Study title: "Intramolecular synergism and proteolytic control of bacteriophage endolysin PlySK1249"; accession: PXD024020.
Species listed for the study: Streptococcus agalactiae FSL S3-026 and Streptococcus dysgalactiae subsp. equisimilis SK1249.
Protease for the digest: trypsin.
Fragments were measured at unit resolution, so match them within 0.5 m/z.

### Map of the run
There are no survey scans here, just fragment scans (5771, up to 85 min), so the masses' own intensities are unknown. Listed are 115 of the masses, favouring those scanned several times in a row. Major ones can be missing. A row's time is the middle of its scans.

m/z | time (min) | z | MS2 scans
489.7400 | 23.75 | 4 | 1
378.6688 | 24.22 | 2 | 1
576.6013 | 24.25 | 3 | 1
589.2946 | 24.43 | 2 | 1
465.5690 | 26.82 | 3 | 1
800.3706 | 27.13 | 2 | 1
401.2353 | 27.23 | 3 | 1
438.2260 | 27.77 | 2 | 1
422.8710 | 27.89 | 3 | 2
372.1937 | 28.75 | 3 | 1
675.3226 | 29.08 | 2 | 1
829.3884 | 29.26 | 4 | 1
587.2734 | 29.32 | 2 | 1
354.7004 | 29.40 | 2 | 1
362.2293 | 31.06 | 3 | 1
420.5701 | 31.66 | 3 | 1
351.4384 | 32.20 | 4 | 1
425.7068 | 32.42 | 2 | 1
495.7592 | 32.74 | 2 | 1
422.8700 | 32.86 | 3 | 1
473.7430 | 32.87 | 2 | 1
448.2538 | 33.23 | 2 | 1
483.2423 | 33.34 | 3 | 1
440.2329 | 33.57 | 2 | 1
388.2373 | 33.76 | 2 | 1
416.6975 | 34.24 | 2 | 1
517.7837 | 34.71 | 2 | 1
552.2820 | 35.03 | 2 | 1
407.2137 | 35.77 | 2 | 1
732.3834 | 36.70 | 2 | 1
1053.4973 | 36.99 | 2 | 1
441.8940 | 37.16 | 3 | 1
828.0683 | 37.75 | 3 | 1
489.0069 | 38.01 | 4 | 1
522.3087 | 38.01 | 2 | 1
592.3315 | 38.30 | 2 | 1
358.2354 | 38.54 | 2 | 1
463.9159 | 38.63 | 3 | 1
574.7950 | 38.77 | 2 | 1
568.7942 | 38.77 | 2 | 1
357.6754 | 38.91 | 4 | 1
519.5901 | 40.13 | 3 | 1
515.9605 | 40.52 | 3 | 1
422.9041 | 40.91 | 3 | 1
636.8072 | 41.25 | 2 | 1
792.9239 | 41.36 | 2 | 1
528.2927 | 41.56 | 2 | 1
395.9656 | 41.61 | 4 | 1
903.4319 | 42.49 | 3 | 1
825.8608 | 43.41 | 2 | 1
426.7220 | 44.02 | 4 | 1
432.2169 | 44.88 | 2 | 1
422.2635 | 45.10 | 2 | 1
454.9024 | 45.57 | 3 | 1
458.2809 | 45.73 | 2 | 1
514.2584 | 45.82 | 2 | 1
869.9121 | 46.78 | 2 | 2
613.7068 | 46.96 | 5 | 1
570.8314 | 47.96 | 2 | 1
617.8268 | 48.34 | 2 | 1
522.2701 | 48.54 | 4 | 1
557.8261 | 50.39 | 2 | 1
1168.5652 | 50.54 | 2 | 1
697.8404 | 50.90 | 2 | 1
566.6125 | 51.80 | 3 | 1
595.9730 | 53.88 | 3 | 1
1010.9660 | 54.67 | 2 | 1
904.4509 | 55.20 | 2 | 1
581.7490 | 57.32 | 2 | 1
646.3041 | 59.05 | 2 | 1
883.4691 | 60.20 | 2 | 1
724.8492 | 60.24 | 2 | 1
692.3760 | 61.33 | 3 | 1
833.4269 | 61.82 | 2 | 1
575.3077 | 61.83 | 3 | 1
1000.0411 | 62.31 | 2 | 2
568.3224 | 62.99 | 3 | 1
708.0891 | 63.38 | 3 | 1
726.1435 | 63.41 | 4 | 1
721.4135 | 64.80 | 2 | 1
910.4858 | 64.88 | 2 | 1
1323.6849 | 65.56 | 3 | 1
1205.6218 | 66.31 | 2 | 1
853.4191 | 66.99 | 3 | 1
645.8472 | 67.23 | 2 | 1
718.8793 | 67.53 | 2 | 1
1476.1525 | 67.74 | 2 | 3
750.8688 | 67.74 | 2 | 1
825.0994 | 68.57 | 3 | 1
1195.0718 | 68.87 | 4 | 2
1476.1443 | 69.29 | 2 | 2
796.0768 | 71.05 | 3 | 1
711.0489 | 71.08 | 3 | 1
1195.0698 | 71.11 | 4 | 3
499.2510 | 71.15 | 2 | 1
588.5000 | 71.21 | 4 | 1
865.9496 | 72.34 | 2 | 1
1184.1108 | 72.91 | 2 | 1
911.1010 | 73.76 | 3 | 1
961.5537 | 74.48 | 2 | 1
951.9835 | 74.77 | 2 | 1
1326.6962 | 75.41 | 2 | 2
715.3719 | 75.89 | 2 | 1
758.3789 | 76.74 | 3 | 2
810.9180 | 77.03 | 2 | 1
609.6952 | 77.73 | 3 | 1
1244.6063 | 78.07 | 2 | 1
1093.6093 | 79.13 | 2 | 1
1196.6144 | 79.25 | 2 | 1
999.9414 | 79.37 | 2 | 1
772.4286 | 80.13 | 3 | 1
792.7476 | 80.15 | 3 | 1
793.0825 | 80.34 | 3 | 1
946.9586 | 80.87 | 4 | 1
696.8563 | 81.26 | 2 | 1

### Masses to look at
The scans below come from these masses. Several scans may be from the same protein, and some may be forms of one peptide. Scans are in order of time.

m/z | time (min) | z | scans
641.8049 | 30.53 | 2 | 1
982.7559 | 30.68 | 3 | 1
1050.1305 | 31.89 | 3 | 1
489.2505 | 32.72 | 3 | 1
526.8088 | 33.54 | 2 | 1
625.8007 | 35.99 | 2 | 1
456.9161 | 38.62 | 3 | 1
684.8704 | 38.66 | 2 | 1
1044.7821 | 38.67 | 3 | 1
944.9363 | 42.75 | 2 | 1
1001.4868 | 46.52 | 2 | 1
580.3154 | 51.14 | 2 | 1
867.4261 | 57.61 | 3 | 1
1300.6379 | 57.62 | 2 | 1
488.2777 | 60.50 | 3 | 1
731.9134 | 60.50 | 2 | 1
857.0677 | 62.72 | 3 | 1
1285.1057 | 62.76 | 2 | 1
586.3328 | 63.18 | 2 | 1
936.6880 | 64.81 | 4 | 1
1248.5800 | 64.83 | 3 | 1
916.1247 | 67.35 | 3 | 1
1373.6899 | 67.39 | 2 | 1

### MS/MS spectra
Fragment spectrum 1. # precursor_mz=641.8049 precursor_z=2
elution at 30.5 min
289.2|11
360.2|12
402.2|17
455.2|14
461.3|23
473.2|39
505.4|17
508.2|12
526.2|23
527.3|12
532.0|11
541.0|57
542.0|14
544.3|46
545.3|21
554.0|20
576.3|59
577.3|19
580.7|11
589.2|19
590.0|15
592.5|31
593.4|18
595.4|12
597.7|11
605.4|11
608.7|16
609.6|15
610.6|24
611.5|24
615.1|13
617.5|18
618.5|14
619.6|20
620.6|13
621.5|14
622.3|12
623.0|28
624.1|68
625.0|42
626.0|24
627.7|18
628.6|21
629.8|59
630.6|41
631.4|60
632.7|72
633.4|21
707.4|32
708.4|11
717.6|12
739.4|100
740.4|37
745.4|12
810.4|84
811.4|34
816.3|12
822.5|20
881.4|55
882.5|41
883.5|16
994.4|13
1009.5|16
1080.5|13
Best candidate: TTAQAAYDTANR, 0.99
Peak labels: 289.2 y2+ | 360.2 y3+ | 461.3 y4+ | 576.3 y5+ | 739.4 y6+ | 810.4 y7+ | 881.4 y8+ | 1009.5 y9+ | 505.4 y9++ | 1080.5 y10+ | 541.0 y10++ | 402.2 b4+ | 473.2 b5+ | 544.3 b6+ | 707.4 b7+ | 822.5 b8+ | 994.4 b10+ | 455.2 b5-H2O+ | 526.2 b6-H2O+ | 632.7 prec-H2O++ | 545.3 b6+ 13C | 577.3 y5+ 13C | 708.4 b7+ 13C | 740.4 y6+ 13C | 811.4 y7+ 13C

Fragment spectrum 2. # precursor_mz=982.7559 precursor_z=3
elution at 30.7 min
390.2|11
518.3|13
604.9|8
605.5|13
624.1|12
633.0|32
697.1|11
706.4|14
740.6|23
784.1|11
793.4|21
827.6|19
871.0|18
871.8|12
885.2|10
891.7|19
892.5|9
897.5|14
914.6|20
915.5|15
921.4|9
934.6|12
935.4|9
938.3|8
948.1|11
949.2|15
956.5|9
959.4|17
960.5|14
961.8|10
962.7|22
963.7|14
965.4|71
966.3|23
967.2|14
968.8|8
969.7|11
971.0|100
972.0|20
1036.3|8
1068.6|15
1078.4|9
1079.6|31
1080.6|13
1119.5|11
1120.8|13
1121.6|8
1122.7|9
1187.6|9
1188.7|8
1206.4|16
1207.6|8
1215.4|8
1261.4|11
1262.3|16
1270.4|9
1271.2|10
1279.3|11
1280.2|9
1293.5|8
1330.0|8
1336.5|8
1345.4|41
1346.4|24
Best candidate: GSLPAM(+15.99)ESSDQSSSSSQGQGTQSTSGATNR, 0.98
Peak labels: 390.2 y3+ | 518.3 y5+ | 605.5 y6+ | 706.4 y7+ | 793.4 y8+ | 921.4 y9+ | 1079.6 y11+ | 633.0 y13++ | 740.6 y15++ | 784.1 y16++ | 827.6 y17++ | 914.6 y19++ | 1036.3 y21++ | 1187.6 y24++ | 1261.4 y25++ | 1345.4 y27++ | 1119.5 b11+ | 1293.5 b13+ | 934.6 b19++ | 1215.4 b25++ | 1279.3 b27++ | 1330.0 b28++ | 1068.6 b22-H2O++ | 1080.6 y11+ 13C

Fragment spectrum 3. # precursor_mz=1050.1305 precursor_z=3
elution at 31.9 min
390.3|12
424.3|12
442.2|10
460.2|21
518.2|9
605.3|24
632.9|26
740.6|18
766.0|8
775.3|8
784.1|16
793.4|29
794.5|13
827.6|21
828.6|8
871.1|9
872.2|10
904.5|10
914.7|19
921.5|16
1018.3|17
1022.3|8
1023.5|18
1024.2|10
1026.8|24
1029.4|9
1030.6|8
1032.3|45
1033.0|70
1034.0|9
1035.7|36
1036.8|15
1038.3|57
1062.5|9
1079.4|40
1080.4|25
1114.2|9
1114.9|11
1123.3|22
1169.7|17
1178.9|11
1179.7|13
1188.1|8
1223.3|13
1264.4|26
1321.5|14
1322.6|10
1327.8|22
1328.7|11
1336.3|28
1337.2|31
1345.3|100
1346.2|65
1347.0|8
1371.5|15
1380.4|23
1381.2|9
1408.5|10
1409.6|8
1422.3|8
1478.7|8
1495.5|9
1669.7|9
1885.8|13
Relative to scan 2, this peptide measures about 202.12 Da heavier. Shared peaks include that scan's y8+, y9+, y13++, y15++, y16++, y17++, y19++ and y27++. Shifted by that mass, divided by the ion's charge: scan 2's b11+ to 1321.5 (b13+ here), b13+ to 1495.5 (b15+ here), b19++ to 1035.7 (b21++ here).
Best candidate: TTGSLPAM(+15.99)ESSDQSSSSSQGQGTQSTSGATNR, 0.98
Peak labels: 390.3 y3+ | 518.2 y5+ | 605.3 y6+ | 793.4 y8+ | 921.5 y9+ | 1022.3 y10+ | 632.9 y13++ | 740.6 y15++ | 784.1 y16++ | 827.6 y17++ | 871.1 y18++ | 914.7 y19++ | 1123.3 y23++ | 1345.3 y27++ | 460.2 b5+ | 904.5 b9+ | 1321.5 b13+ | 1408.5 b14+ | 1495.5 b15+ | 1669.7 b17+ | 1035.7 b21++ | 1062.5 y11-NH3+ | 442.2 b5-H2O+ | 1169.7 b24-H2O++ | 1079.4 y11+ or y22++ | 1478.7 b31-H2O++ or b15-NH3+ | 794.5 y8+ 13C | 1322.6 b13+ 13C | 1409.6 b14+ 13C

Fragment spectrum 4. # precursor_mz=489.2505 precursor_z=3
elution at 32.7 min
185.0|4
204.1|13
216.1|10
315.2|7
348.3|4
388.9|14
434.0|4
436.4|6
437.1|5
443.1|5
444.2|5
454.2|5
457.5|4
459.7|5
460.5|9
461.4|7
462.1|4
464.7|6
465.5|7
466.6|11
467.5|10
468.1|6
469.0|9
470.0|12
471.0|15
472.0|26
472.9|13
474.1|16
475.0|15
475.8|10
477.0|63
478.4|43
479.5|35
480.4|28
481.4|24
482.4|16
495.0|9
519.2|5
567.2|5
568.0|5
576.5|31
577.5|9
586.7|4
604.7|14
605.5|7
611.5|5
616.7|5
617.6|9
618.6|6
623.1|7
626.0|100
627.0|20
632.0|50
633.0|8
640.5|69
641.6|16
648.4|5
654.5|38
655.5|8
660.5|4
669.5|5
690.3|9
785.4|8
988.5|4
Best candidate: SKVYPDKEWEGK, 0.99
Peak labels: 204.1 y2+ | 519.2 y4+ | 648.4 y5+ | 388.9 y6++ | 988.5 y8+ | 495.0 y8++ | 576.5 y9++ | 626.0 y10++ | 460.5 y11+++ | 216.1 b2+ | 478.4 b4+ | 690.3 b6+ | 474.1 b8++ | 632.0 b10++ | 660.5 b11++

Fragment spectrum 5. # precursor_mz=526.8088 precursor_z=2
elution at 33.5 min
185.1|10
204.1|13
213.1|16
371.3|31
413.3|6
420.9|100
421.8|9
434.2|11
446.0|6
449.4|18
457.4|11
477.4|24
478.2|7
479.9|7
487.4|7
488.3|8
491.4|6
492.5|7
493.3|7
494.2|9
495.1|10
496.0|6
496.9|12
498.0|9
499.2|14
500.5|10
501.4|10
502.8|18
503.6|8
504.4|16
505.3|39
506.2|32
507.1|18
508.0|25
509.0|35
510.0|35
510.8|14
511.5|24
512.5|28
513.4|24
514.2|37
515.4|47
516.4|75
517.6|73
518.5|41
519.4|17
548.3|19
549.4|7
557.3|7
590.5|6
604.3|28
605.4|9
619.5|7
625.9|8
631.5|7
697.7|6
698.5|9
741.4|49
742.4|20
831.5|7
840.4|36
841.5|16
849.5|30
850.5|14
Best candidate: VLVHVATEGK, 0.99
Peak labels: 204.1 y2+ | 434.2 y4+ | 505.3 y5+ | 604.3 y6+ | 741.4 y7+ | 371.3 y7++ | 840.4 y8+ | 420.9 y8++ | 477.4 y9++ | 213.1 b2+ | 449.4 b4+ | 548.3 b5+ | 619.5 b6+ | 849.5 b8+ | 487.4 y5-H2O+ | 488.3 y5-NH3+ | 831.5 b8-H2O+ | 185.1 a2+ | 549.4 b5+ 13C | 605.4 y6+ 13C | 742.4 y7+ 13C | 841.5 y8+ 13C | 850.5 b8+ 13C

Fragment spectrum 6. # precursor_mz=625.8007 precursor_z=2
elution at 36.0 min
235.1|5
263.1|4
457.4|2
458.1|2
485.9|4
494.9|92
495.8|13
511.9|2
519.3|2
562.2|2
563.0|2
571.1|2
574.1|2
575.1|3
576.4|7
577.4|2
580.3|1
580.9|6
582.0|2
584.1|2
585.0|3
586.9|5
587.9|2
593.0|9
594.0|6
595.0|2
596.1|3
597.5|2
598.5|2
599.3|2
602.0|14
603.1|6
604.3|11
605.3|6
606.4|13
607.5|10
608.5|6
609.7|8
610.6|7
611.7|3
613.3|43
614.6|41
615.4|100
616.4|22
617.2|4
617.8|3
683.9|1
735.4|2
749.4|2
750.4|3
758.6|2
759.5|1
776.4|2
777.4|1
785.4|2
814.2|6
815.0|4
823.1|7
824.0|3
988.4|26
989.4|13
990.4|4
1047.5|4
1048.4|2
Best candidate: VYPDKEWEGK, 0.40 / other, 0.60
Peak labels: 519.3 y4+ | 776.4 y6+ | 988.4 y8+ | 494.9 y8++ | 576.4 y9++ | 263.1 b2+ | 1047.5 b8+ | 235.1 a2+ | 777.4 y6+ 13C | 989.4 y8+ 13C | 1048.4 b8+ 13C

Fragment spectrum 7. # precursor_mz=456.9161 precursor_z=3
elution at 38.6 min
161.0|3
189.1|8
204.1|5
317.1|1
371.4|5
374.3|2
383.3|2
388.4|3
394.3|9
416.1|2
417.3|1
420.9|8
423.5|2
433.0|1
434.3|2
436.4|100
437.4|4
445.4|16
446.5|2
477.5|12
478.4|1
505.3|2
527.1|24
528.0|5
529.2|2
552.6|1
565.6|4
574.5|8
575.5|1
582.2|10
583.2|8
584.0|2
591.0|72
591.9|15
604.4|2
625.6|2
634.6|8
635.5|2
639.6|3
Relative to scan 5, this peptide measures about 316.12 Da heavier. The peaks in common include scan 5's y2+, y7++, y8++ and y9++. Moved by the same mass: that scan's b2+ to 529.2 (b5+ here).
Best candidate: TSQVLVHVATEGK, 0.90
Peak labels: 204.1 y2+ | 371.4 y7++ | 420.9 y8++ | 477.5 y9++ | 527.1 y10++ | 591.0 y11++ | 394.3 y11+++ | 634.6 y12++ | 189.1 b2+ | 529.2 b5+ | 161.0 a2+ | 582.2 y11-NH3++ or y11-H2O++

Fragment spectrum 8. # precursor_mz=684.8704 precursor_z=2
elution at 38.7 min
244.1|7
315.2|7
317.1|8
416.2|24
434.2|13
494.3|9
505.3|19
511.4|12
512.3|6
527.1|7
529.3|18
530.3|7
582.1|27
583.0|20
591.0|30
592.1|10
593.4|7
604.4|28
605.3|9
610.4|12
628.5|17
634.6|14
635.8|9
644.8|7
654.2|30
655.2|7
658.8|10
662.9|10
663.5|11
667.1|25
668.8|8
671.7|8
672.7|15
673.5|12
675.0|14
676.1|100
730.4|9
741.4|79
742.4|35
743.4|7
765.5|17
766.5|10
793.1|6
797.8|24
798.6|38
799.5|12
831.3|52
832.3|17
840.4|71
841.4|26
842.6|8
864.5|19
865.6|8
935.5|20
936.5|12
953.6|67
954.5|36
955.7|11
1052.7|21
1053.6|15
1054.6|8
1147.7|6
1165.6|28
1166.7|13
The same neutral mass as scan 7, in a different charge state and at about the same time. Shared peaks include scan 7's b5+, y10++, y11++ and y12++.
Best candidate: TSQVLVHVATEGK, 0.90
Peak labels: 434.2 y4+ | 505.3 y5+ | 604.4 y6+ | 741.4 y7+ | 840.4 y8+ | 953.6 y9+ | 1052.7 y10+ | 527.1 y10++ | 591.0 y11++ | 634.6 y12++ | 317.1 b3+ | 416.2 b4+ | 529.3 b5+ | 628.5 b6+ | 765.5 b7+ | 864.5 b8+ | 935.5 b9+ | 1165.6 b11+ | 315.2 y3-H2O+ | 511.4 b5-H2O+ | 610.4 b6-H2O+ | 1147.7 b11-H2O+ | 676.1 prec-H2O++ | 530.3 b5+ 13C | 605.3 y6+ 13C | 742.4 y7+ 13C | 766.5 b7+ 13C | 841.4 y8+ 13C | 865.6 b8+ 13C | 936.5 b9+ 13C | 954.5 y9+ 13C | 1053.6 y10+ 13C | 1166.7 b11+ 13C

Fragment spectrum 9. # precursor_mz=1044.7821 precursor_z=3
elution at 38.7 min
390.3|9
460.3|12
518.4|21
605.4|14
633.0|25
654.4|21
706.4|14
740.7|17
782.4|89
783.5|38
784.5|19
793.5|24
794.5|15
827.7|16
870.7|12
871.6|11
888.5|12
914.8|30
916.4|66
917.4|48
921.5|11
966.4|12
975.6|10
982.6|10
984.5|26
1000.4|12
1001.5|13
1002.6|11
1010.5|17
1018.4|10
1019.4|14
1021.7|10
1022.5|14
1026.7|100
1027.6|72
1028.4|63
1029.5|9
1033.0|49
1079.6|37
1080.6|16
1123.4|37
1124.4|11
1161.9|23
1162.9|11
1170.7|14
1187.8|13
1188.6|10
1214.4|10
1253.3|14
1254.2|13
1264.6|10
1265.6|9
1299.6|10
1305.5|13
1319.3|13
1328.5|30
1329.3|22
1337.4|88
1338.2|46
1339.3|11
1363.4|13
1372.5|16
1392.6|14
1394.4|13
Compared with scan 3, this peptide measures about 16.05 Da lighter. The peaks in common include scan 3's y5+, y6+, y8+, y9+, y10+, y13++, y19++ and y23++. Shifted by that mass, divided by the ion's charge: that scan's b9+ to 888.5, b13+ to 1305.5, y27++ to 1337.4.
Best candidate: TTGSLPAMESSDQSSSSSQGQGTQSTSGATNR, 0.90
Peak labels: 390.3 y3+ | 518.4 y5+ | 605.4 y6+ | 706.4 y7+ | 793.5 y8+ | 921.5 y9+ | 1022.5 y10+ | 1079.6 y11+ | 1264.6 y13+ | 633.0 y13++ | 914.8 y19++ | 1123.4 y23++ | 1187.8 y24++ | 1253.3 y25++ | 1337.4 y27++ | 460.3 b5+ | 888.5 b9+ | 975.6 b10+ | 1305.5 b13+ | 1170.7 b24++ | 1214.4 b25++ | 1372.5 b29++ | 740.7 y15++ or b15++ | 827.7 y17++ or b17++ | 1392.6 y14+ or b14+ | 794.5 y8+ 13C | 1080.6 y11+ 13C | 1265.6 y13+ 13C

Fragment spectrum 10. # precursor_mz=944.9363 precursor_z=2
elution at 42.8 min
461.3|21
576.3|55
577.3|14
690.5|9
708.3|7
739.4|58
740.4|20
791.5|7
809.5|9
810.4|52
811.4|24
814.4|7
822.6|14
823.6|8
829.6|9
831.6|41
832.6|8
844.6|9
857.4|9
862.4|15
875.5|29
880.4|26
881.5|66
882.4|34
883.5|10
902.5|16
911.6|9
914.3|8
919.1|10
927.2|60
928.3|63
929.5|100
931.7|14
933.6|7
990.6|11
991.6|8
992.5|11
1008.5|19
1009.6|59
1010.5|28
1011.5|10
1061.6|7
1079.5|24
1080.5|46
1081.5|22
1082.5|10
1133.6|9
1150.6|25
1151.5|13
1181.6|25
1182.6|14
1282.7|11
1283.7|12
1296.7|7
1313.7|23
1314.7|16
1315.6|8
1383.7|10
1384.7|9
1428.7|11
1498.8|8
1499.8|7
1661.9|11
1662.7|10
Compared with scan 1, this peptide measures about 606.26 Da heavier. The peaks in common include that scan's y4+, y5+, y6+, y7+, y8+, y9+ and y10+. Moved by the same mass: that scan's b4+ to 1008.5 (b9+ here), b5+ to 1079.5 (b10+ here), b6+ to 1150.6 (b11+ here), b7+ to 1313.7 (b12+ here), b8+ to 1428.7 (b13+ here).
Best candidate: VQYDTTTAQAAYDTANR, 0.99
Peak labels: 461.3 y4+ | 576.3 y5+ | 739.4 y6+ | 810.4 y7+ | 881.5 y8+ | 1009.6 y9+ | 1080.5 y10+ | 1181.6 y11+ | 1282.7 y12+ | 1383.7 y13+ | 1498.8 y14+ | 1661.9 y15+ | 831.6 y15++ | 708.3 b6+ | 809.5 b7+ | 880.4 b8+ | 1008.5 b9+ | 1079.5 b10+ | 1150.6 b11+ | 1313.7 b12+ | 1428.7 b13+ | 992.5 y9-NH3+ | 791.5 b7-H2O+ | 862.4 b8-H2O+ | 990.6 b9-H2O+ | 1061.6 b10-H2O+ | 1296.7 b12-NH3+ | 577.3 y5+ 13C | 740.4 y6+ 13C | 811.4 y7+ 13C | 882.4 y8+ 13C | 991.6 b9-H2O+ 13C | 1010.5 y9+ 13C | 1081.5 y10+ 13C | 1151.5 b11+ 13C | 1182.6 y11+ 13C | 1314.7 b12+ 13C | 1384.7 y13+ 13C | 1499.8 y14+ 13C | 1662.7 y15+ 13C

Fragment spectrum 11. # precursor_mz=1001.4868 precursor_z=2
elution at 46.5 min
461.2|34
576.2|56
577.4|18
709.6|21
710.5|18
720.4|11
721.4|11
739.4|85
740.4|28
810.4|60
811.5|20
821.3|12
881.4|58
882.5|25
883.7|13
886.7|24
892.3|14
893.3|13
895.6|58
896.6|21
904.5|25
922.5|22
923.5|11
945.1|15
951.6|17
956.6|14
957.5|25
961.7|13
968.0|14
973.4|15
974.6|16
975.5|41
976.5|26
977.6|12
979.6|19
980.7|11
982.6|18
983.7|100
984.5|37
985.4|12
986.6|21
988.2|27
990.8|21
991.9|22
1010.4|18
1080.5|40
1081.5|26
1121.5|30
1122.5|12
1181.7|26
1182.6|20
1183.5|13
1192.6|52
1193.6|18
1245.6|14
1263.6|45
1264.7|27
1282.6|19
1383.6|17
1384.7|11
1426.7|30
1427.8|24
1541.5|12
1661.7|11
Compared with scan 10, the neutral mass is about 113.10 Da heavier. Shared peaks include that scan's y6+, y7+, y8+, y10+, y11+, y12+, y13+ and y15+. Shifted by that mass: that scan's b6+ to 821.3 (b7+ here), b7+ to 922.5 (b8+ here), b9+ to 1121.5 (b10+ here), b10+ to 1192.6 (b11+ here), b11+ to 1263.6 (b12+ here).
Best candidate: LVQYDTTTAQAAYDTANR, 0.90
Peak labels: 461.2 y4+ | 576.2 y5+ | 739.4 y6+ | 810.4 y7+ | 881.4 y8+ | 1080.5 y10+ | 1181.7 y11+ | 1282.6 y12+ | 1383.6 y13+ | 1661.7 y15+ | 895.6 y16++ | 945.1 y17++ | 720.4 b6+ | 821.3 b7+ | 922.5 b8+ | 1121.5 b10+ | 1192.6 b11+ | 1263.6 b12+ | 1426.7 b13+ | 904.5 b8-H2O+ | 975.5 b9-H2O+ | 1245.6 b12-H2O+ | 577.4 y5+ 13C | 740.4 y6+ 13C | 811.5 y7+ 13C | 882.5 y8+ 13C | 923.5 b8+ 13C | 1081.5 y10+ 13C | 1122.5 b10+ 13C | 1182.6 y11+ 13C | 1193.6 b11+ 13C | 1264.7 b12+ 13C | 1384.7 y13+ 13C | 1427.8 b13+ 13C

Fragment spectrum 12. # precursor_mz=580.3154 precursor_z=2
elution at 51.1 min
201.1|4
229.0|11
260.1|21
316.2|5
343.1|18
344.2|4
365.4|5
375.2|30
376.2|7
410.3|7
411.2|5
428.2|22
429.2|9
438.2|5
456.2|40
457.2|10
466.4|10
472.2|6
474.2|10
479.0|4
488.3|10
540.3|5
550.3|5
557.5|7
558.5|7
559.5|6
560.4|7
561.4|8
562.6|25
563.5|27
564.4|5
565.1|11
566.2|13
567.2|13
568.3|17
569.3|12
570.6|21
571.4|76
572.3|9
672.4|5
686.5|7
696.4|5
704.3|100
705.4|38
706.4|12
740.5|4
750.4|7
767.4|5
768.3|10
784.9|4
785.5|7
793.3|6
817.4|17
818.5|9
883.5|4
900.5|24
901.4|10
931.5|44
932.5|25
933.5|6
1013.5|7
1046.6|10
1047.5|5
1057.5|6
Best candidate: IDNIESIDLK, 0.99
Peak labels: 260.1 y2+ | 375.2 y3+ | 488.3 y4+ | 704.3 y6+ | 817.4 y7+ | 931.5 y8+ | 466.4 y8++ | 1046.6 y9+ | 229.0 b2+ | 343.1 b3+ | 456.2 b4+ | 672.4 b6+ | 785.5 b7+ | 900.5 b8+ | 1013.5 b9+ | 438.2 b4-H2O+ | 567.2 b5-H2O+ | 568.3 b5-NH3+ | 767.4 b7-H2O+ | 768.3 b7-NH3+ | 883.5 b8-NH3+ | 201.1 a2+ | 428.2 a4+ | 571.4 prec-H2O++ | 376.2 y3+ 13C | 457.2 b4+ 13C | 705.4 y6+ 13C | 818.5 y7+ 13C | 901.4 b8+ 13C | 932.5 y8+ 13C | 1047.5 y9+ 13C

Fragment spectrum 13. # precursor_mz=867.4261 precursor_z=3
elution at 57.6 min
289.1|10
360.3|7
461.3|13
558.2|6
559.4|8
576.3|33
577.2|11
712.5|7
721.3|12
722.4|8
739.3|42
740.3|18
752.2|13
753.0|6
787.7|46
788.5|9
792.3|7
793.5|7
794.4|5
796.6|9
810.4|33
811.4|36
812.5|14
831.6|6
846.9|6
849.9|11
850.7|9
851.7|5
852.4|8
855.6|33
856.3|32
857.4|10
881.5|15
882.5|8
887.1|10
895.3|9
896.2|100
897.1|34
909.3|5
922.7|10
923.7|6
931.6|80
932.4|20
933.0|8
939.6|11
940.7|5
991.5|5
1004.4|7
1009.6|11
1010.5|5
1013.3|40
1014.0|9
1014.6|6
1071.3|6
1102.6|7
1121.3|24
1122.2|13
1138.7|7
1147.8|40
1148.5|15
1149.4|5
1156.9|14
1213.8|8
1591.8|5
Compared with scan 11, the neutral mass is about 598.30 Da heavier. Shared peaks include that scan's y4+, y5+, y6+, y7+, y8+ and y16++.
Best candidate: ITAGQQLVQYDTTTAQAAYDTANR, 0.99
Peak labels: 289.1 y2+ | 360.3 y3+ | 461.3 y4+ | 576.3 y5+ | 739.3 y6+ | 810.4 y7+ | 881.5 y8+ | 1009.6 y9+ | 831.6 y15++ | 895.3 y16++ | 712.5 b7+ | 811.4 b8+ | 939.6 b9+ | 1102.6 b10+ | 1591.8 b15+ | 796.6 b15++ | 896.2 b17++ | 931.6 b18++ | 1013.3 b19++ | 1121.3 b21++ | 1156.9 b22++ | 1213.8 b23++ | 558.2 y5-H2O+ | 559.4 y5-NH3+ | 721.3 y6-H2O+ | 792.3 y7-H2O+ | 991.5 y9-H2O+ | 793.5 b8-H2O+ | 752.2 b14-H2O++ | 787.7 b15-H2O++ | 922.7 b18-H2O++ | 1147.8 b22-H2O++ | 887.1 b17-H2O++ or y16-NH3++ | 577.2 y5+ 13C | 740.3 y6+ 13C | 812.5 b8+ 13C | 882.5 y8+ 13C | 940.7 b9+ 13C | 1010.5 y9+ 13C

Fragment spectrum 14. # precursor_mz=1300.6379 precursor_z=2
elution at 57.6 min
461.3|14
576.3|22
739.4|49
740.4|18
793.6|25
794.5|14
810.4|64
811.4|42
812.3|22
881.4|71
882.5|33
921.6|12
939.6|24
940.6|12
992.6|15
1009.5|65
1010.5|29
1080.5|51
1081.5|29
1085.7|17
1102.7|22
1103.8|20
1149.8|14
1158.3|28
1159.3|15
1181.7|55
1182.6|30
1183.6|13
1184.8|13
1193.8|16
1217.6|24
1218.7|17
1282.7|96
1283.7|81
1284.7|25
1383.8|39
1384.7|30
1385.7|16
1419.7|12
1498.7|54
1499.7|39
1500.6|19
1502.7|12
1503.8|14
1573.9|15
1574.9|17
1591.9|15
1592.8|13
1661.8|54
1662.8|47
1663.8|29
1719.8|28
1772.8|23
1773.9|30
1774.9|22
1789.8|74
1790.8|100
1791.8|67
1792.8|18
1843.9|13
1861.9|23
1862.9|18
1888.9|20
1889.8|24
Same neutral mass as scan 13, at another charge and at about the same time. Shared peaks include scan 13's b10+, b15+, y4+, y5+, y6+, y7+, y8+ and y9+.
Best candidate: ITAGQQLVQYDTTTAQAAYDTANR, 0.99
Peak labels: 461.3 y4+ | 576.3 y5+ | 739.4 y6+ | 810.4 y7+ | 881.4 y8+ | 1009.5 y9+ | 1080.5 y10+ | 1181.7 y11+ | 1282.7 y12+ | 1383.8 y13+ | 1498.7 y14+ | 1661.8 y15+ | 1789.8 y16+ | 1888.9 y17+ | 1158.3 y21++ | 1193.8 y22++ | 939.6 b9+ | 1102.7 b10+ | 1217.6 b11+ | 1419.7 b13+ | 1591.9 b15+ | 1719.8 b16+ | 1790.8 b17+ | 1861.9 b18+ | 1772.8 y16-NH3+ | 793.6 b8-H2O+ | 921.6 b9-H2O+ | 1085.7 b10-NH3+ | 1502.7 b14-H2O+ | 1503.8 b14-NH3+ | 1573.9 b15-H2O+ | 1773.9 b17-NH3+ | 1843.9 b18-H2O+ | 992.6 y18-H2O++ or y9-NH3+ | 740.4 y6+ 13C | 882.5 y8+ 13C | 940.6 b9+ 13C | 1010.5 y9+ 13C | 1081.5 y10+ 13C | 1182.6 y11+ 13C | 1218.7 b11+ 13C | 1283.7 y12+ 13C | 1384.7 y13+ 13C | 1499.7 y14+ 13C | 1592.8 b15+ 13C | 1662.8 y15+ 13C | 1774.9 b17-NH3+ 13C | 1791.8 b17+ 13C | 1862.9 b18+ 13C | 1889.8 y17+ 13C

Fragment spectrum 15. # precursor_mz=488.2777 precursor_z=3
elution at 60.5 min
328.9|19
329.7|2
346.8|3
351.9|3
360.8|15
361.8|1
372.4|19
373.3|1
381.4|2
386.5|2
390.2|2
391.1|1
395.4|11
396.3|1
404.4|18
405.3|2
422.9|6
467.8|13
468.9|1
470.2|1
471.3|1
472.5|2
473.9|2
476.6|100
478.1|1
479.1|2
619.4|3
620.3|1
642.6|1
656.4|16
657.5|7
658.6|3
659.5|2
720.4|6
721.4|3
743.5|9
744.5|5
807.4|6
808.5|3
Best candidate: YKVDITSPLDALK, 0.99
Peak labels: 656.4 y6+ | 328.9 y6++ | 743.5 y7+ | 372.4 y7++ | 422.9 y8++ | 619.4 b5+ | 720.4 b6+ | 360.8 b6++ | 807.4 b7+ | 404.4 b7++ | 351.9 b6-H2O++ | 395.4 b7-H2O++ | 620.3 b5+ 13C | 657.5 y6+ 13C | 721.4 b6+ 13C | 744.5 y7+ 13C | 808.5 b7+ 13C

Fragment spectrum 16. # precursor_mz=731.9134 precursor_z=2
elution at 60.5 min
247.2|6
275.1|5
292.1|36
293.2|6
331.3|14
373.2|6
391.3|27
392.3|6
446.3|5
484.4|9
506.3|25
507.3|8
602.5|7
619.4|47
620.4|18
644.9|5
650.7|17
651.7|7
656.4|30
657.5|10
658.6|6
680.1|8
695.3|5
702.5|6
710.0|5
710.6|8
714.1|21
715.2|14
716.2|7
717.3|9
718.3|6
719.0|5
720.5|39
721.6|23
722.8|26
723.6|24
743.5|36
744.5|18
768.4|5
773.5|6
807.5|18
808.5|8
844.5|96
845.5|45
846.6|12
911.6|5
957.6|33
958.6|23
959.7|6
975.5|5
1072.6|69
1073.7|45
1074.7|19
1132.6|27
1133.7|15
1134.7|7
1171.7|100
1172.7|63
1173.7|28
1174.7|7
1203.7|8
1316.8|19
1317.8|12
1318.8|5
The same neutral mass as scan 15, at another charge and at about the same time. Recurring here: scan 15's b5+, b6+, b7+, y6+ and y7+.
Best candidate: YKVDITSPLDALK, 0.99
Peak labels: 331.3 y3+ | 446.3 y4+ | 656.4 y6+ | 743.5 y7+ | 844.5 y8+ | 957.6 y9+ | 1072.6 y10+ | 1171.7 y11+ | 650.7 y12++ | 292.1 b2+ | 391.3 b3+ | 506.3 b4+ | 619.4 b5+ | 720.5 b6+ | 807.5 b7+ | 1132.6 b10+ | 1203.7 b11+ | 1316.8 b12+ | 275.1 b2-NH3+ | 373.2 b3-H2O+ | 702.5 b6-H2O+ | 722.8 prec-H2O++ | 392.3 b3+ 13C | 507.3 b4+ 13C | 620.4 b5+ 13C | 657.5 y6+ 13C | 721.6 b6+ 13C | 744.5 y7+ 13C | 808.5 b7+ 13C | 845.5 y8+ 13C | 958.6 y9+ 13C | 1073.7 y10+ 13C | 1133.7 b10+ 13C | 1172.7 y11+ 13C | 1317.8 b12+ 13C

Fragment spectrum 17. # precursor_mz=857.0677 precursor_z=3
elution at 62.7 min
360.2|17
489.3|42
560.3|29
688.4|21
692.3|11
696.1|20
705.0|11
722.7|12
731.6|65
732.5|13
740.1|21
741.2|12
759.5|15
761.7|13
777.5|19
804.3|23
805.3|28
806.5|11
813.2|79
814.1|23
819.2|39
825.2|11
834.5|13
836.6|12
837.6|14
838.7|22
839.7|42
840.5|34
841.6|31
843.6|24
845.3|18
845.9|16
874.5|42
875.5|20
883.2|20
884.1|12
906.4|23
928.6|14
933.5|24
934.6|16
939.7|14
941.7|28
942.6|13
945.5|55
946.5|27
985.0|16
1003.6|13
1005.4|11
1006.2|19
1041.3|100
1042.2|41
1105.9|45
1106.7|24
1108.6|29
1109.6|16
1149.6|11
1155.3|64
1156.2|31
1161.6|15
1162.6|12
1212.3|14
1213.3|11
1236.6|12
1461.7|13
Best candidate: ASYNQQLQDLNDAYADAQAEVNK, 0.99
Peak labels: 360.2 y3+ | 489.3 y4+ | 560.3 y5+ | 688.4 y6+ | 759.5 y7+ | 874.5 y8+ | 945.5 y9+ | 1108.6 y10+ | 705.0 y13++ | 761.7 y14++ | 819.2 y15++ | 883.2 y16++ | 939.7 y17++ | 1003.6 y18++ | 692.3 b6+ | 933.5 b8+ | 1161.6 b10+ | 1461.7 b13+ | 731.6 b13++ | 813.2 b14++ | 941.7 b17++ | 1005.4 b18++ | 1041.3 b19++ | 1105.9 b20++ | 1155.3 b21++ | 1212.3 b22++ | 839.7 b15-H2O++ | 777.5 a7+ | 696.1 b12++ or y13-H2O++ | 875.5 y8+ 13C | 934.6 b8+ 13C | 946.5 y9+ 13C | 1109.6 y10+ 13C | 1162.6 b10+ 13C

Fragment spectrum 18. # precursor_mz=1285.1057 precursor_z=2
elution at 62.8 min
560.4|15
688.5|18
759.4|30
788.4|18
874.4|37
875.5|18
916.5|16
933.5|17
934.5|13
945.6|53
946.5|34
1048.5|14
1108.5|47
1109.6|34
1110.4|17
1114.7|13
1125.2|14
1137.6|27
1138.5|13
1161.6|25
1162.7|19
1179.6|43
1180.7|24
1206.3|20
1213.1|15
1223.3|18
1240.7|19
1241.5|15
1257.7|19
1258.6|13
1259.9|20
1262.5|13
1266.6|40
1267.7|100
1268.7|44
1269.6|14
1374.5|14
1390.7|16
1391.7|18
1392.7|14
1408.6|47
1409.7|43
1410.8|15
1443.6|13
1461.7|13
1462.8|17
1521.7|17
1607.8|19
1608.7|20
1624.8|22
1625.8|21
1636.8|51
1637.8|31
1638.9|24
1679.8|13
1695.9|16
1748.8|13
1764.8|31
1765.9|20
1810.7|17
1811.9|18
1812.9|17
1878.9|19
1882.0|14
The same neutral mass as scan 17, at another charge and at about the same time. Recurring here: scan 17's b10+, b13+, y5+, y6+, y7+, y8+, y9+ and y10+.
Best candidate: ASYNQQLQDLNDAYADAQAEVNK, 0.90
Peak labels: 560.4 y5+ | 688.5 y6+ | 759.4 y7+ | 874.4 y8+ | 945.6 y9+ | 1108.5 y10+ | 1179.6 y11+ | 1408.6 y13+ | 1521.7 y14+ | 1636.8 y15+ | 1764.8 y16+ | 1206.3 y21++ | 933.5 b8+ | 1048.5 b9+ | 1161.6 b10+ | 1390.7 b12+ | 1461.7 b13+ | 1624.8 b14+ | 1695.9 b15+ | 1810.7 b16+ | 1882.0 b17+ | 788.4 b7-NH3+ | 916.5 b8-NH3+ | 1257.7 b11-H2O+ | 1443.6 b13-H2O+ | 1607.8 b14-NH3+ | 875.5 y8+ 13C | 934.5 b8+ 13C | 946.5 y9+ 13C | 1109.6 y10+ 13C | 1162.7 b10+ 13C | 1180.7 y11+ 13C | 1409.7 y13+ 13C | 1608.7 b14-NH3+ 13C | 1625.8 b14+ 13C | 1637.8 y15+ 13C | 1765.9 y16+ 13C | 1811.9 b16+ 13C

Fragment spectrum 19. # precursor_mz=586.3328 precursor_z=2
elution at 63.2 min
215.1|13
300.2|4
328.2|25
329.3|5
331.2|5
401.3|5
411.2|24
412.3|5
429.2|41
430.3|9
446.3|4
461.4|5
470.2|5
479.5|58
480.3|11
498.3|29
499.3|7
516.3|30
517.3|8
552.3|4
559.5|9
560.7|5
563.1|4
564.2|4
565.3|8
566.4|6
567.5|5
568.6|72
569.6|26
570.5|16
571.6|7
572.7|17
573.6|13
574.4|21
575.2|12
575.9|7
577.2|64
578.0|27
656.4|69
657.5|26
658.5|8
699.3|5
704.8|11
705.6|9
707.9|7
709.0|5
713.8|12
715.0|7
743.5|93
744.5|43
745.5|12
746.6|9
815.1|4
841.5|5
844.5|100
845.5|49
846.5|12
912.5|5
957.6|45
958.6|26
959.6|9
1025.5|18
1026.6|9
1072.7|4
Against scan 15, this peptide measures about 291.16 Da lighter. Recurring here: that scan's y6+ and y7+. Moved by the same mass: scan 15's b5+ to 328.2 (b3+ here), b6+ to 429.2 (b4+ here), b7+ to 516.3 (b5+ here).
Best candidate: VDITSPLDALK, 0.99
Peak labels: 331.2 y3+ | 446.3 y4+ | 656.4 y6+ | 743.5 y7+ | 844.5 y8+ | 957.6 y9+ | 479.5 y9++ | 1072.7 y10+ | 215.1 b2+ | 328.2 b3+ | 429.2 b4+ | 516.3 b5+ | 841.5 b8+ | 912.5 b9+ | 1025.5 b10+ | 411.2 b4-H2O+ | 498.3 b5-H2O+ | 300.2 a3+ | 401.3 a4+ | 577.2 prec-H2O++ | 412.3 b4-H2O+ 13C | 430.3 b4+ 13C | 499.3 b5-H2O+ 13C | 517.3 b5+ 13C | 657.5 y6+ 13C | 744.5 y7+ 13C | 845.5 y8+ 13C | 958.6 y9+ 13C | 1026.6 b10+ 13C

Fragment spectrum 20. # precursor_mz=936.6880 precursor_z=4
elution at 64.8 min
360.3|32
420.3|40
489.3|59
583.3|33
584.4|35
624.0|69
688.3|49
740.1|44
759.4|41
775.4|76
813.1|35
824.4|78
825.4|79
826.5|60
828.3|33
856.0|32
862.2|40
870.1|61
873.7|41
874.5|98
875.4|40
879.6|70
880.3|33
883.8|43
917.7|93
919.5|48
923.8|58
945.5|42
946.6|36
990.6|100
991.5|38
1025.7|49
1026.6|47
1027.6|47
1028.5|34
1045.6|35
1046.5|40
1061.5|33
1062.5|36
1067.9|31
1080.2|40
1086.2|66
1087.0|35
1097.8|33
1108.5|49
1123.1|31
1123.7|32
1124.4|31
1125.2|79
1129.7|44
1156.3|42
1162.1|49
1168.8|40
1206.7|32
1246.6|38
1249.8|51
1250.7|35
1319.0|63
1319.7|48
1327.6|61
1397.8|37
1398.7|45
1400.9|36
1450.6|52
Compared with scan 18, this peptide measures about 1174.53 Da heavier. Recurring here: scan 18's y6+, y7+, y8+, y9+ and y10+.
Best candidate: LQQNYQSQANASYNQQLQDLNDAYADAQAEVNK, 0.90
Peak labels: 360.3 y3+ | 489.3 y4+ | 688.3 y6+ | 759.4 y7+ | 874.5 y8+ | 945.5 y9+ | 1108.5 y10+ | 1067.9 y19++ | 1124.4 y20++ | 1249.8 y22++ | 775.4 b6+ | 1061.5 b9+ | 1246.6 b11+ | 1168.8 b20++ | 1319.0 b23++ | 990.6 b17++ or b8+ | 875.4 y8+ 13C

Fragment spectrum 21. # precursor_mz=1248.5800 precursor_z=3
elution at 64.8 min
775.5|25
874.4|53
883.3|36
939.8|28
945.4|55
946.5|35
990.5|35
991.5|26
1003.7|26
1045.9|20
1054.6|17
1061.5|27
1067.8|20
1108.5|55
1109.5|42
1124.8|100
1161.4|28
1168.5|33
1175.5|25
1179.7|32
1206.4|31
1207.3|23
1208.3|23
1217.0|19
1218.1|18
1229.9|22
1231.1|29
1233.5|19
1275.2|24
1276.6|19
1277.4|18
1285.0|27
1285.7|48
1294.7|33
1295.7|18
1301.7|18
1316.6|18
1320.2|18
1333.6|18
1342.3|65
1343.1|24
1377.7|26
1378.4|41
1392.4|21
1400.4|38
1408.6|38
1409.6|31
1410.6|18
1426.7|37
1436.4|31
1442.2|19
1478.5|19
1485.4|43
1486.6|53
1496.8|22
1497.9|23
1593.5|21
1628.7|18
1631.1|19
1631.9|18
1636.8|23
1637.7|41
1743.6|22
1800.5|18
Same neutral mass as scan 20, at another charge and at about the same time. Recurring here: that scan's b9+, b20++, y8+, y9+, y10+, y19++ and y20++.
Best candidate: LQQNYQSQANASYNQQLQDLNDAYADAQAEVNK, 0.99
Peak labels: 874.4 y8+ | 945.4 y9+ | 1108.5 y10+ | 1294.7 y12+ | 1408.6 y13+ | 1636.8 y15+ | 883.3 y16++ | 939.8 y17++ | 1003.7 y18++ | 1067.8 y19++ | 1124.8 y20++ | 1206.4 y21++ | 1285.0 y23++ | 1342.3 y24++ | 1377.7 y25++ | 1485.4 y27++ | 1631.1 y29++ | 1061.5 b9+ | 1175.5 b10+ | 1333.6 b12+ | 1496.8 b13+ | 1054.6 b18++ | 1168.5 b20++ | 1400.4 b24++ | 1628.7 b29++ | 1316.6 b12-NH3+ | 1426.7 b25-H2O++ | 990.5 b17++ or b8+ | 946.5 y9+ 13C | 1109.5 y10+ 13C | 1295.7 y12+ 13C | 1409.6 y13+ 13C | 1497.9 b13+ 13C

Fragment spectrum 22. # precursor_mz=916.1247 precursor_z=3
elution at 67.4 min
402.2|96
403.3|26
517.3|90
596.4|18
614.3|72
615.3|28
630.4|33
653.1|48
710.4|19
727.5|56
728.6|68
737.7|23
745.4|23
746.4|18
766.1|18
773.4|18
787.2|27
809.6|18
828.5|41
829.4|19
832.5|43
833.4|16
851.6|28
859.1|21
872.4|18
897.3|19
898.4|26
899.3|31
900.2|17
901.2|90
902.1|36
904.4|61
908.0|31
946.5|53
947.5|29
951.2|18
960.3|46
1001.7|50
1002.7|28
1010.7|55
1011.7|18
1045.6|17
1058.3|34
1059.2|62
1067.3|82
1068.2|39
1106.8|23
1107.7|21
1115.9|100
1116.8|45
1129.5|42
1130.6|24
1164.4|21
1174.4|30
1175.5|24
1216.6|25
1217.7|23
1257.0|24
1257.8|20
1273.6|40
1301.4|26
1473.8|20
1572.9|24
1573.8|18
Best candidate: ALNDTVITSDVSGTVVEVNSDIDPASK, 0.99
Peak labels: 402.2 y4+ | 517.3 y5+ | 630.4 y6+ | 745.4 y7+ | 832.5 y8+ | 946.5 y9+ | 1045.6 y10+ | 1174.4 y11+ | 766.1 y15++ | 809.6 y16++ | 859.1 y17++ | 960.3 y19++ | 1010.7 y20++ | 1067.3 y21++ | 614.3 b6+ | 727.5 b7+ | 828.5 b8+ | 1129.5 b11+ | 1216.6 b12+ | 1572.9 b16+ | 787.2 b16++ | 851.6 b17++ | 901.2 b18++ | 1001.7 b20++ | 1059.2 b21++ | 1115.9 b22++ | 1257.0 b25++ | 951.2 y19-H2O++ | 596.4 b6-H2O+ | 710.4 b7-NH3+ | 1164.4 b23-H2O++ | 728.6 b15-H2O++ or y14-H2O++ | 737.7 y14++ or b15++ | 1273.6 y12+ or b13+ | 1473.8 y14+ or b15+ | 403.3 y4+ 13C | 615.3 b6+ 13C | 829.4 b8+ 13C | 833.4 y8+ 13C | 947.5 y9+ 13C | 1130.6 b11+ 13C | 1175.5 y11+ 13C | 1217.7 b12+ 13C | 1573.8 b16+ 13C

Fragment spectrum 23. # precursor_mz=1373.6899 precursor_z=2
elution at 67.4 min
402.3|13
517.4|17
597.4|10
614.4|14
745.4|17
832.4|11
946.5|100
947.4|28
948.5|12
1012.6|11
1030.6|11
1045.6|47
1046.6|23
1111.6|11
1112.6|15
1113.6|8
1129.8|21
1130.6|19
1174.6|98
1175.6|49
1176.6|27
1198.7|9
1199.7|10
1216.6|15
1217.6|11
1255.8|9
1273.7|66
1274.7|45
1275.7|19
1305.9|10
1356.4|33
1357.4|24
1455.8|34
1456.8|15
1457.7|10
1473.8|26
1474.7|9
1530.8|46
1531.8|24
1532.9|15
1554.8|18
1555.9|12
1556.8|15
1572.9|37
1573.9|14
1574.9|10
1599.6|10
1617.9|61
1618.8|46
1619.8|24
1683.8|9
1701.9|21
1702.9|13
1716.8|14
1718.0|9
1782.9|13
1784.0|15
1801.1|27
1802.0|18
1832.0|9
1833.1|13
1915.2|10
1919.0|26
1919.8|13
The same neutral mass as scan 22, in a different charge state and at about the same time. Shared peaks include that scan's b16+, y4+, y5+, y7+, y8+, y9+, y10+ and y11+.
Best candidate: ALNDTVITSDVSGTVVEVNSDIDPASK, 0.99
Peak labels: 402.3 y4+ | 517.4 y5+ | 745.4 y7+ | 832.4 y8+ | 946.5 y9+ | 1045.6 y10+ | 1174.6 y11+ | 1530.8 y15+ | 1617.9 y16+ | 1716.8 y17+ | 1832.0 y18+ | 1919.0 y19+ | 614.4 b6+ | 1030.6 b10+ | 1129.8 b11+ | 1216.6 b12+ | 1572.9 b16+ | 1701.9 b17+ | 1801.1 b18+ | 597.4 b6-NH3+ | 1012.6 b10-H2O+ | 1111.6 b11-H2O+ | 1112.6 b11-NH3+ | 1198.7 b12-H2O+ | 1199.7 b12-NH3+ | 1455.8 b15-H2O+ | 1554.8 b16-H2O+ | 1683.8 b17-H2O+ | 1273.7 y12+ or b13+ | 1473.8 y14+ or b15+ | 947.4 y9+ 13C | 1046.6 y10+ 13C | 1113.6 b11-NH3+ 13C | 1130.6 b11+ 13C | 1175.6 y11+ 13C | 1217.6 b12+ 13C | 1531.8 y15+ 13C | 1573.9 b16+ 13C | 1618.8 y16+ 13C | 1702.9 b17+ 13C | 1718.0 y17+ 13C | 1802.0 b18+ 13C | 1919.8 y19+ 13C

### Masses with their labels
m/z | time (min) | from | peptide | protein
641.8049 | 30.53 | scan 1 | TTAQAAYDTANR | ABC transporter substrate-binding protein (A0AAW3HSD2)
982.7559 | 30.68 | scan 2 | GSLPAM(+15.99)ESSDQSSSSSQGQGTQSTSGATNR | ABC transporter substrate-binding protein (A0AAW3HSD2)
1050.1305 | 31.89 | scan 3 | TTGSLPAM(+15.99)ESSDQSSSSSQGQGTQSTSGATNR | ABC transporter substrate-binding protein (A0AAW3HSD2)
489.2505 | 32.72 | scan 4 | SKVYPDKEWEGK | ABC transporter substrate-binding protein (A0AAW3HSD2)
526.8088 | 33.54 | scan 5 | VLVHVATEGK | ABC transporter substrate-binding protein (A0AAW3HSD2)
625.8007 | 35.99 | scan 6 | VYPDKEWEGK (only a guess) | ABC transporter substrate-binding protein (A0AAW3HSD2), if the peptide is right
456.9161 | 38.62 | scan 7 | TSQVLVHVATEGK | ABC transporter substrate-binding protein (A0AAW3HSD2)
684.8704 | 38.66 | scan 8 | TSQVLVHVATEGK | ABC transporter substrate-binding protein (A0AAW3HSD2)
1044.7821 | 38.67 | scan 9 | TTGSLPAMESSDQSSSSSQGQGTQSTSGATNR | ABC transporter substrate-binding protein (A0AAW3HSD2)
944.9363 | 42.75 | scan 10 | VQYDTTTAQAAYDTANR | ABC transporter substrate-binding protein (A0AAW3HSD2)
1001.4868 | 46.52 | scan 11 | LVQYDTTTAQAAYDTANR | ABC transporter substrate-binding protein (A0AAW3HSD2)
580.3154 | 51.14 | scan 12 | IDNIESIDLK | a variant or close relative of ABC transporter substrate-binding protein (A0AAW3HSD2)
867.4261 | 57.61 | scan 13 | ITAGQQLVQYDTTTAQAAYDTANR | ABC transporter substrate-binding protein (A0AAW3HSD2)
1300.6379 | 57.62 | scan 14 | ITAGQQLVQYDTTTAQAAYDTANR | ABC transporter substrate-binding protein (A0AAW3HSD2)
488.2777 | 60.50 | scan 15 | YKVDITSPLDALK | ABC transporter substrate-binding protein (A0AAW3HSD2)
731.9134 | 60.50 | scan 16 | YKVDITSPLDALK | ABC transporter substrate-binding protein (A0AAW3HSD2)
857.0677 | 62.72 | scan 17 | ASYNQQLQDLNDAYADAQAEVNK | ABC transporter substrate-binding protein (A0AAW3HSD2)
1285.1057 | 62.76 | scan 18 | ASYNQQLQDLNDAYADAQAEVNK | ABC transporter substrate-binding protein (A0AAW3HSD2)
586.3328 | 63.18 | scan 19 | VDITSPLDALK | ABC transporter substrate-binding protein (A0AAW3HSD2)
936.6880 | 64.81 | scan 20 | LQQNYQSQANASYNQQLQDLNDAYADAQAEVNK | ABC transporter substrate-binding protein (A0AAW3HSD2)
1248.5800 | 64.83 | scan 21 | LQQNYQSQANASYNQQLQDLNDAYADAQAEVNK | ABC transporter substrate-binding protein (A0AAW3HSD2)
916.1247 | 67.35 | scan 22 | ALNDTVITSDVSGTVVEVNSDIDPASK | ABC transporter substrate-binding protein (A0AAW3HSD2)
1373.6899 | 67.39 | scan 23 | ALNDTVITSDVSGTVVEVNSDIDPASK | ABC transporter substrate-binding protein (A0AAW3HSD2)

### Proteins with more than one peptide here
- Scans 1, 2, 3, 4, 5, 7, 8, 9, 10, 11, 12, 13, 14, 15, 16, 17, 18, 19, 20, 21, 22 and 23: 15 peptides of ABC transporter substrate-binding protein (QP229_06640, A0AAW3HSD2) or of its close relatives. Scan 6 may belong here too.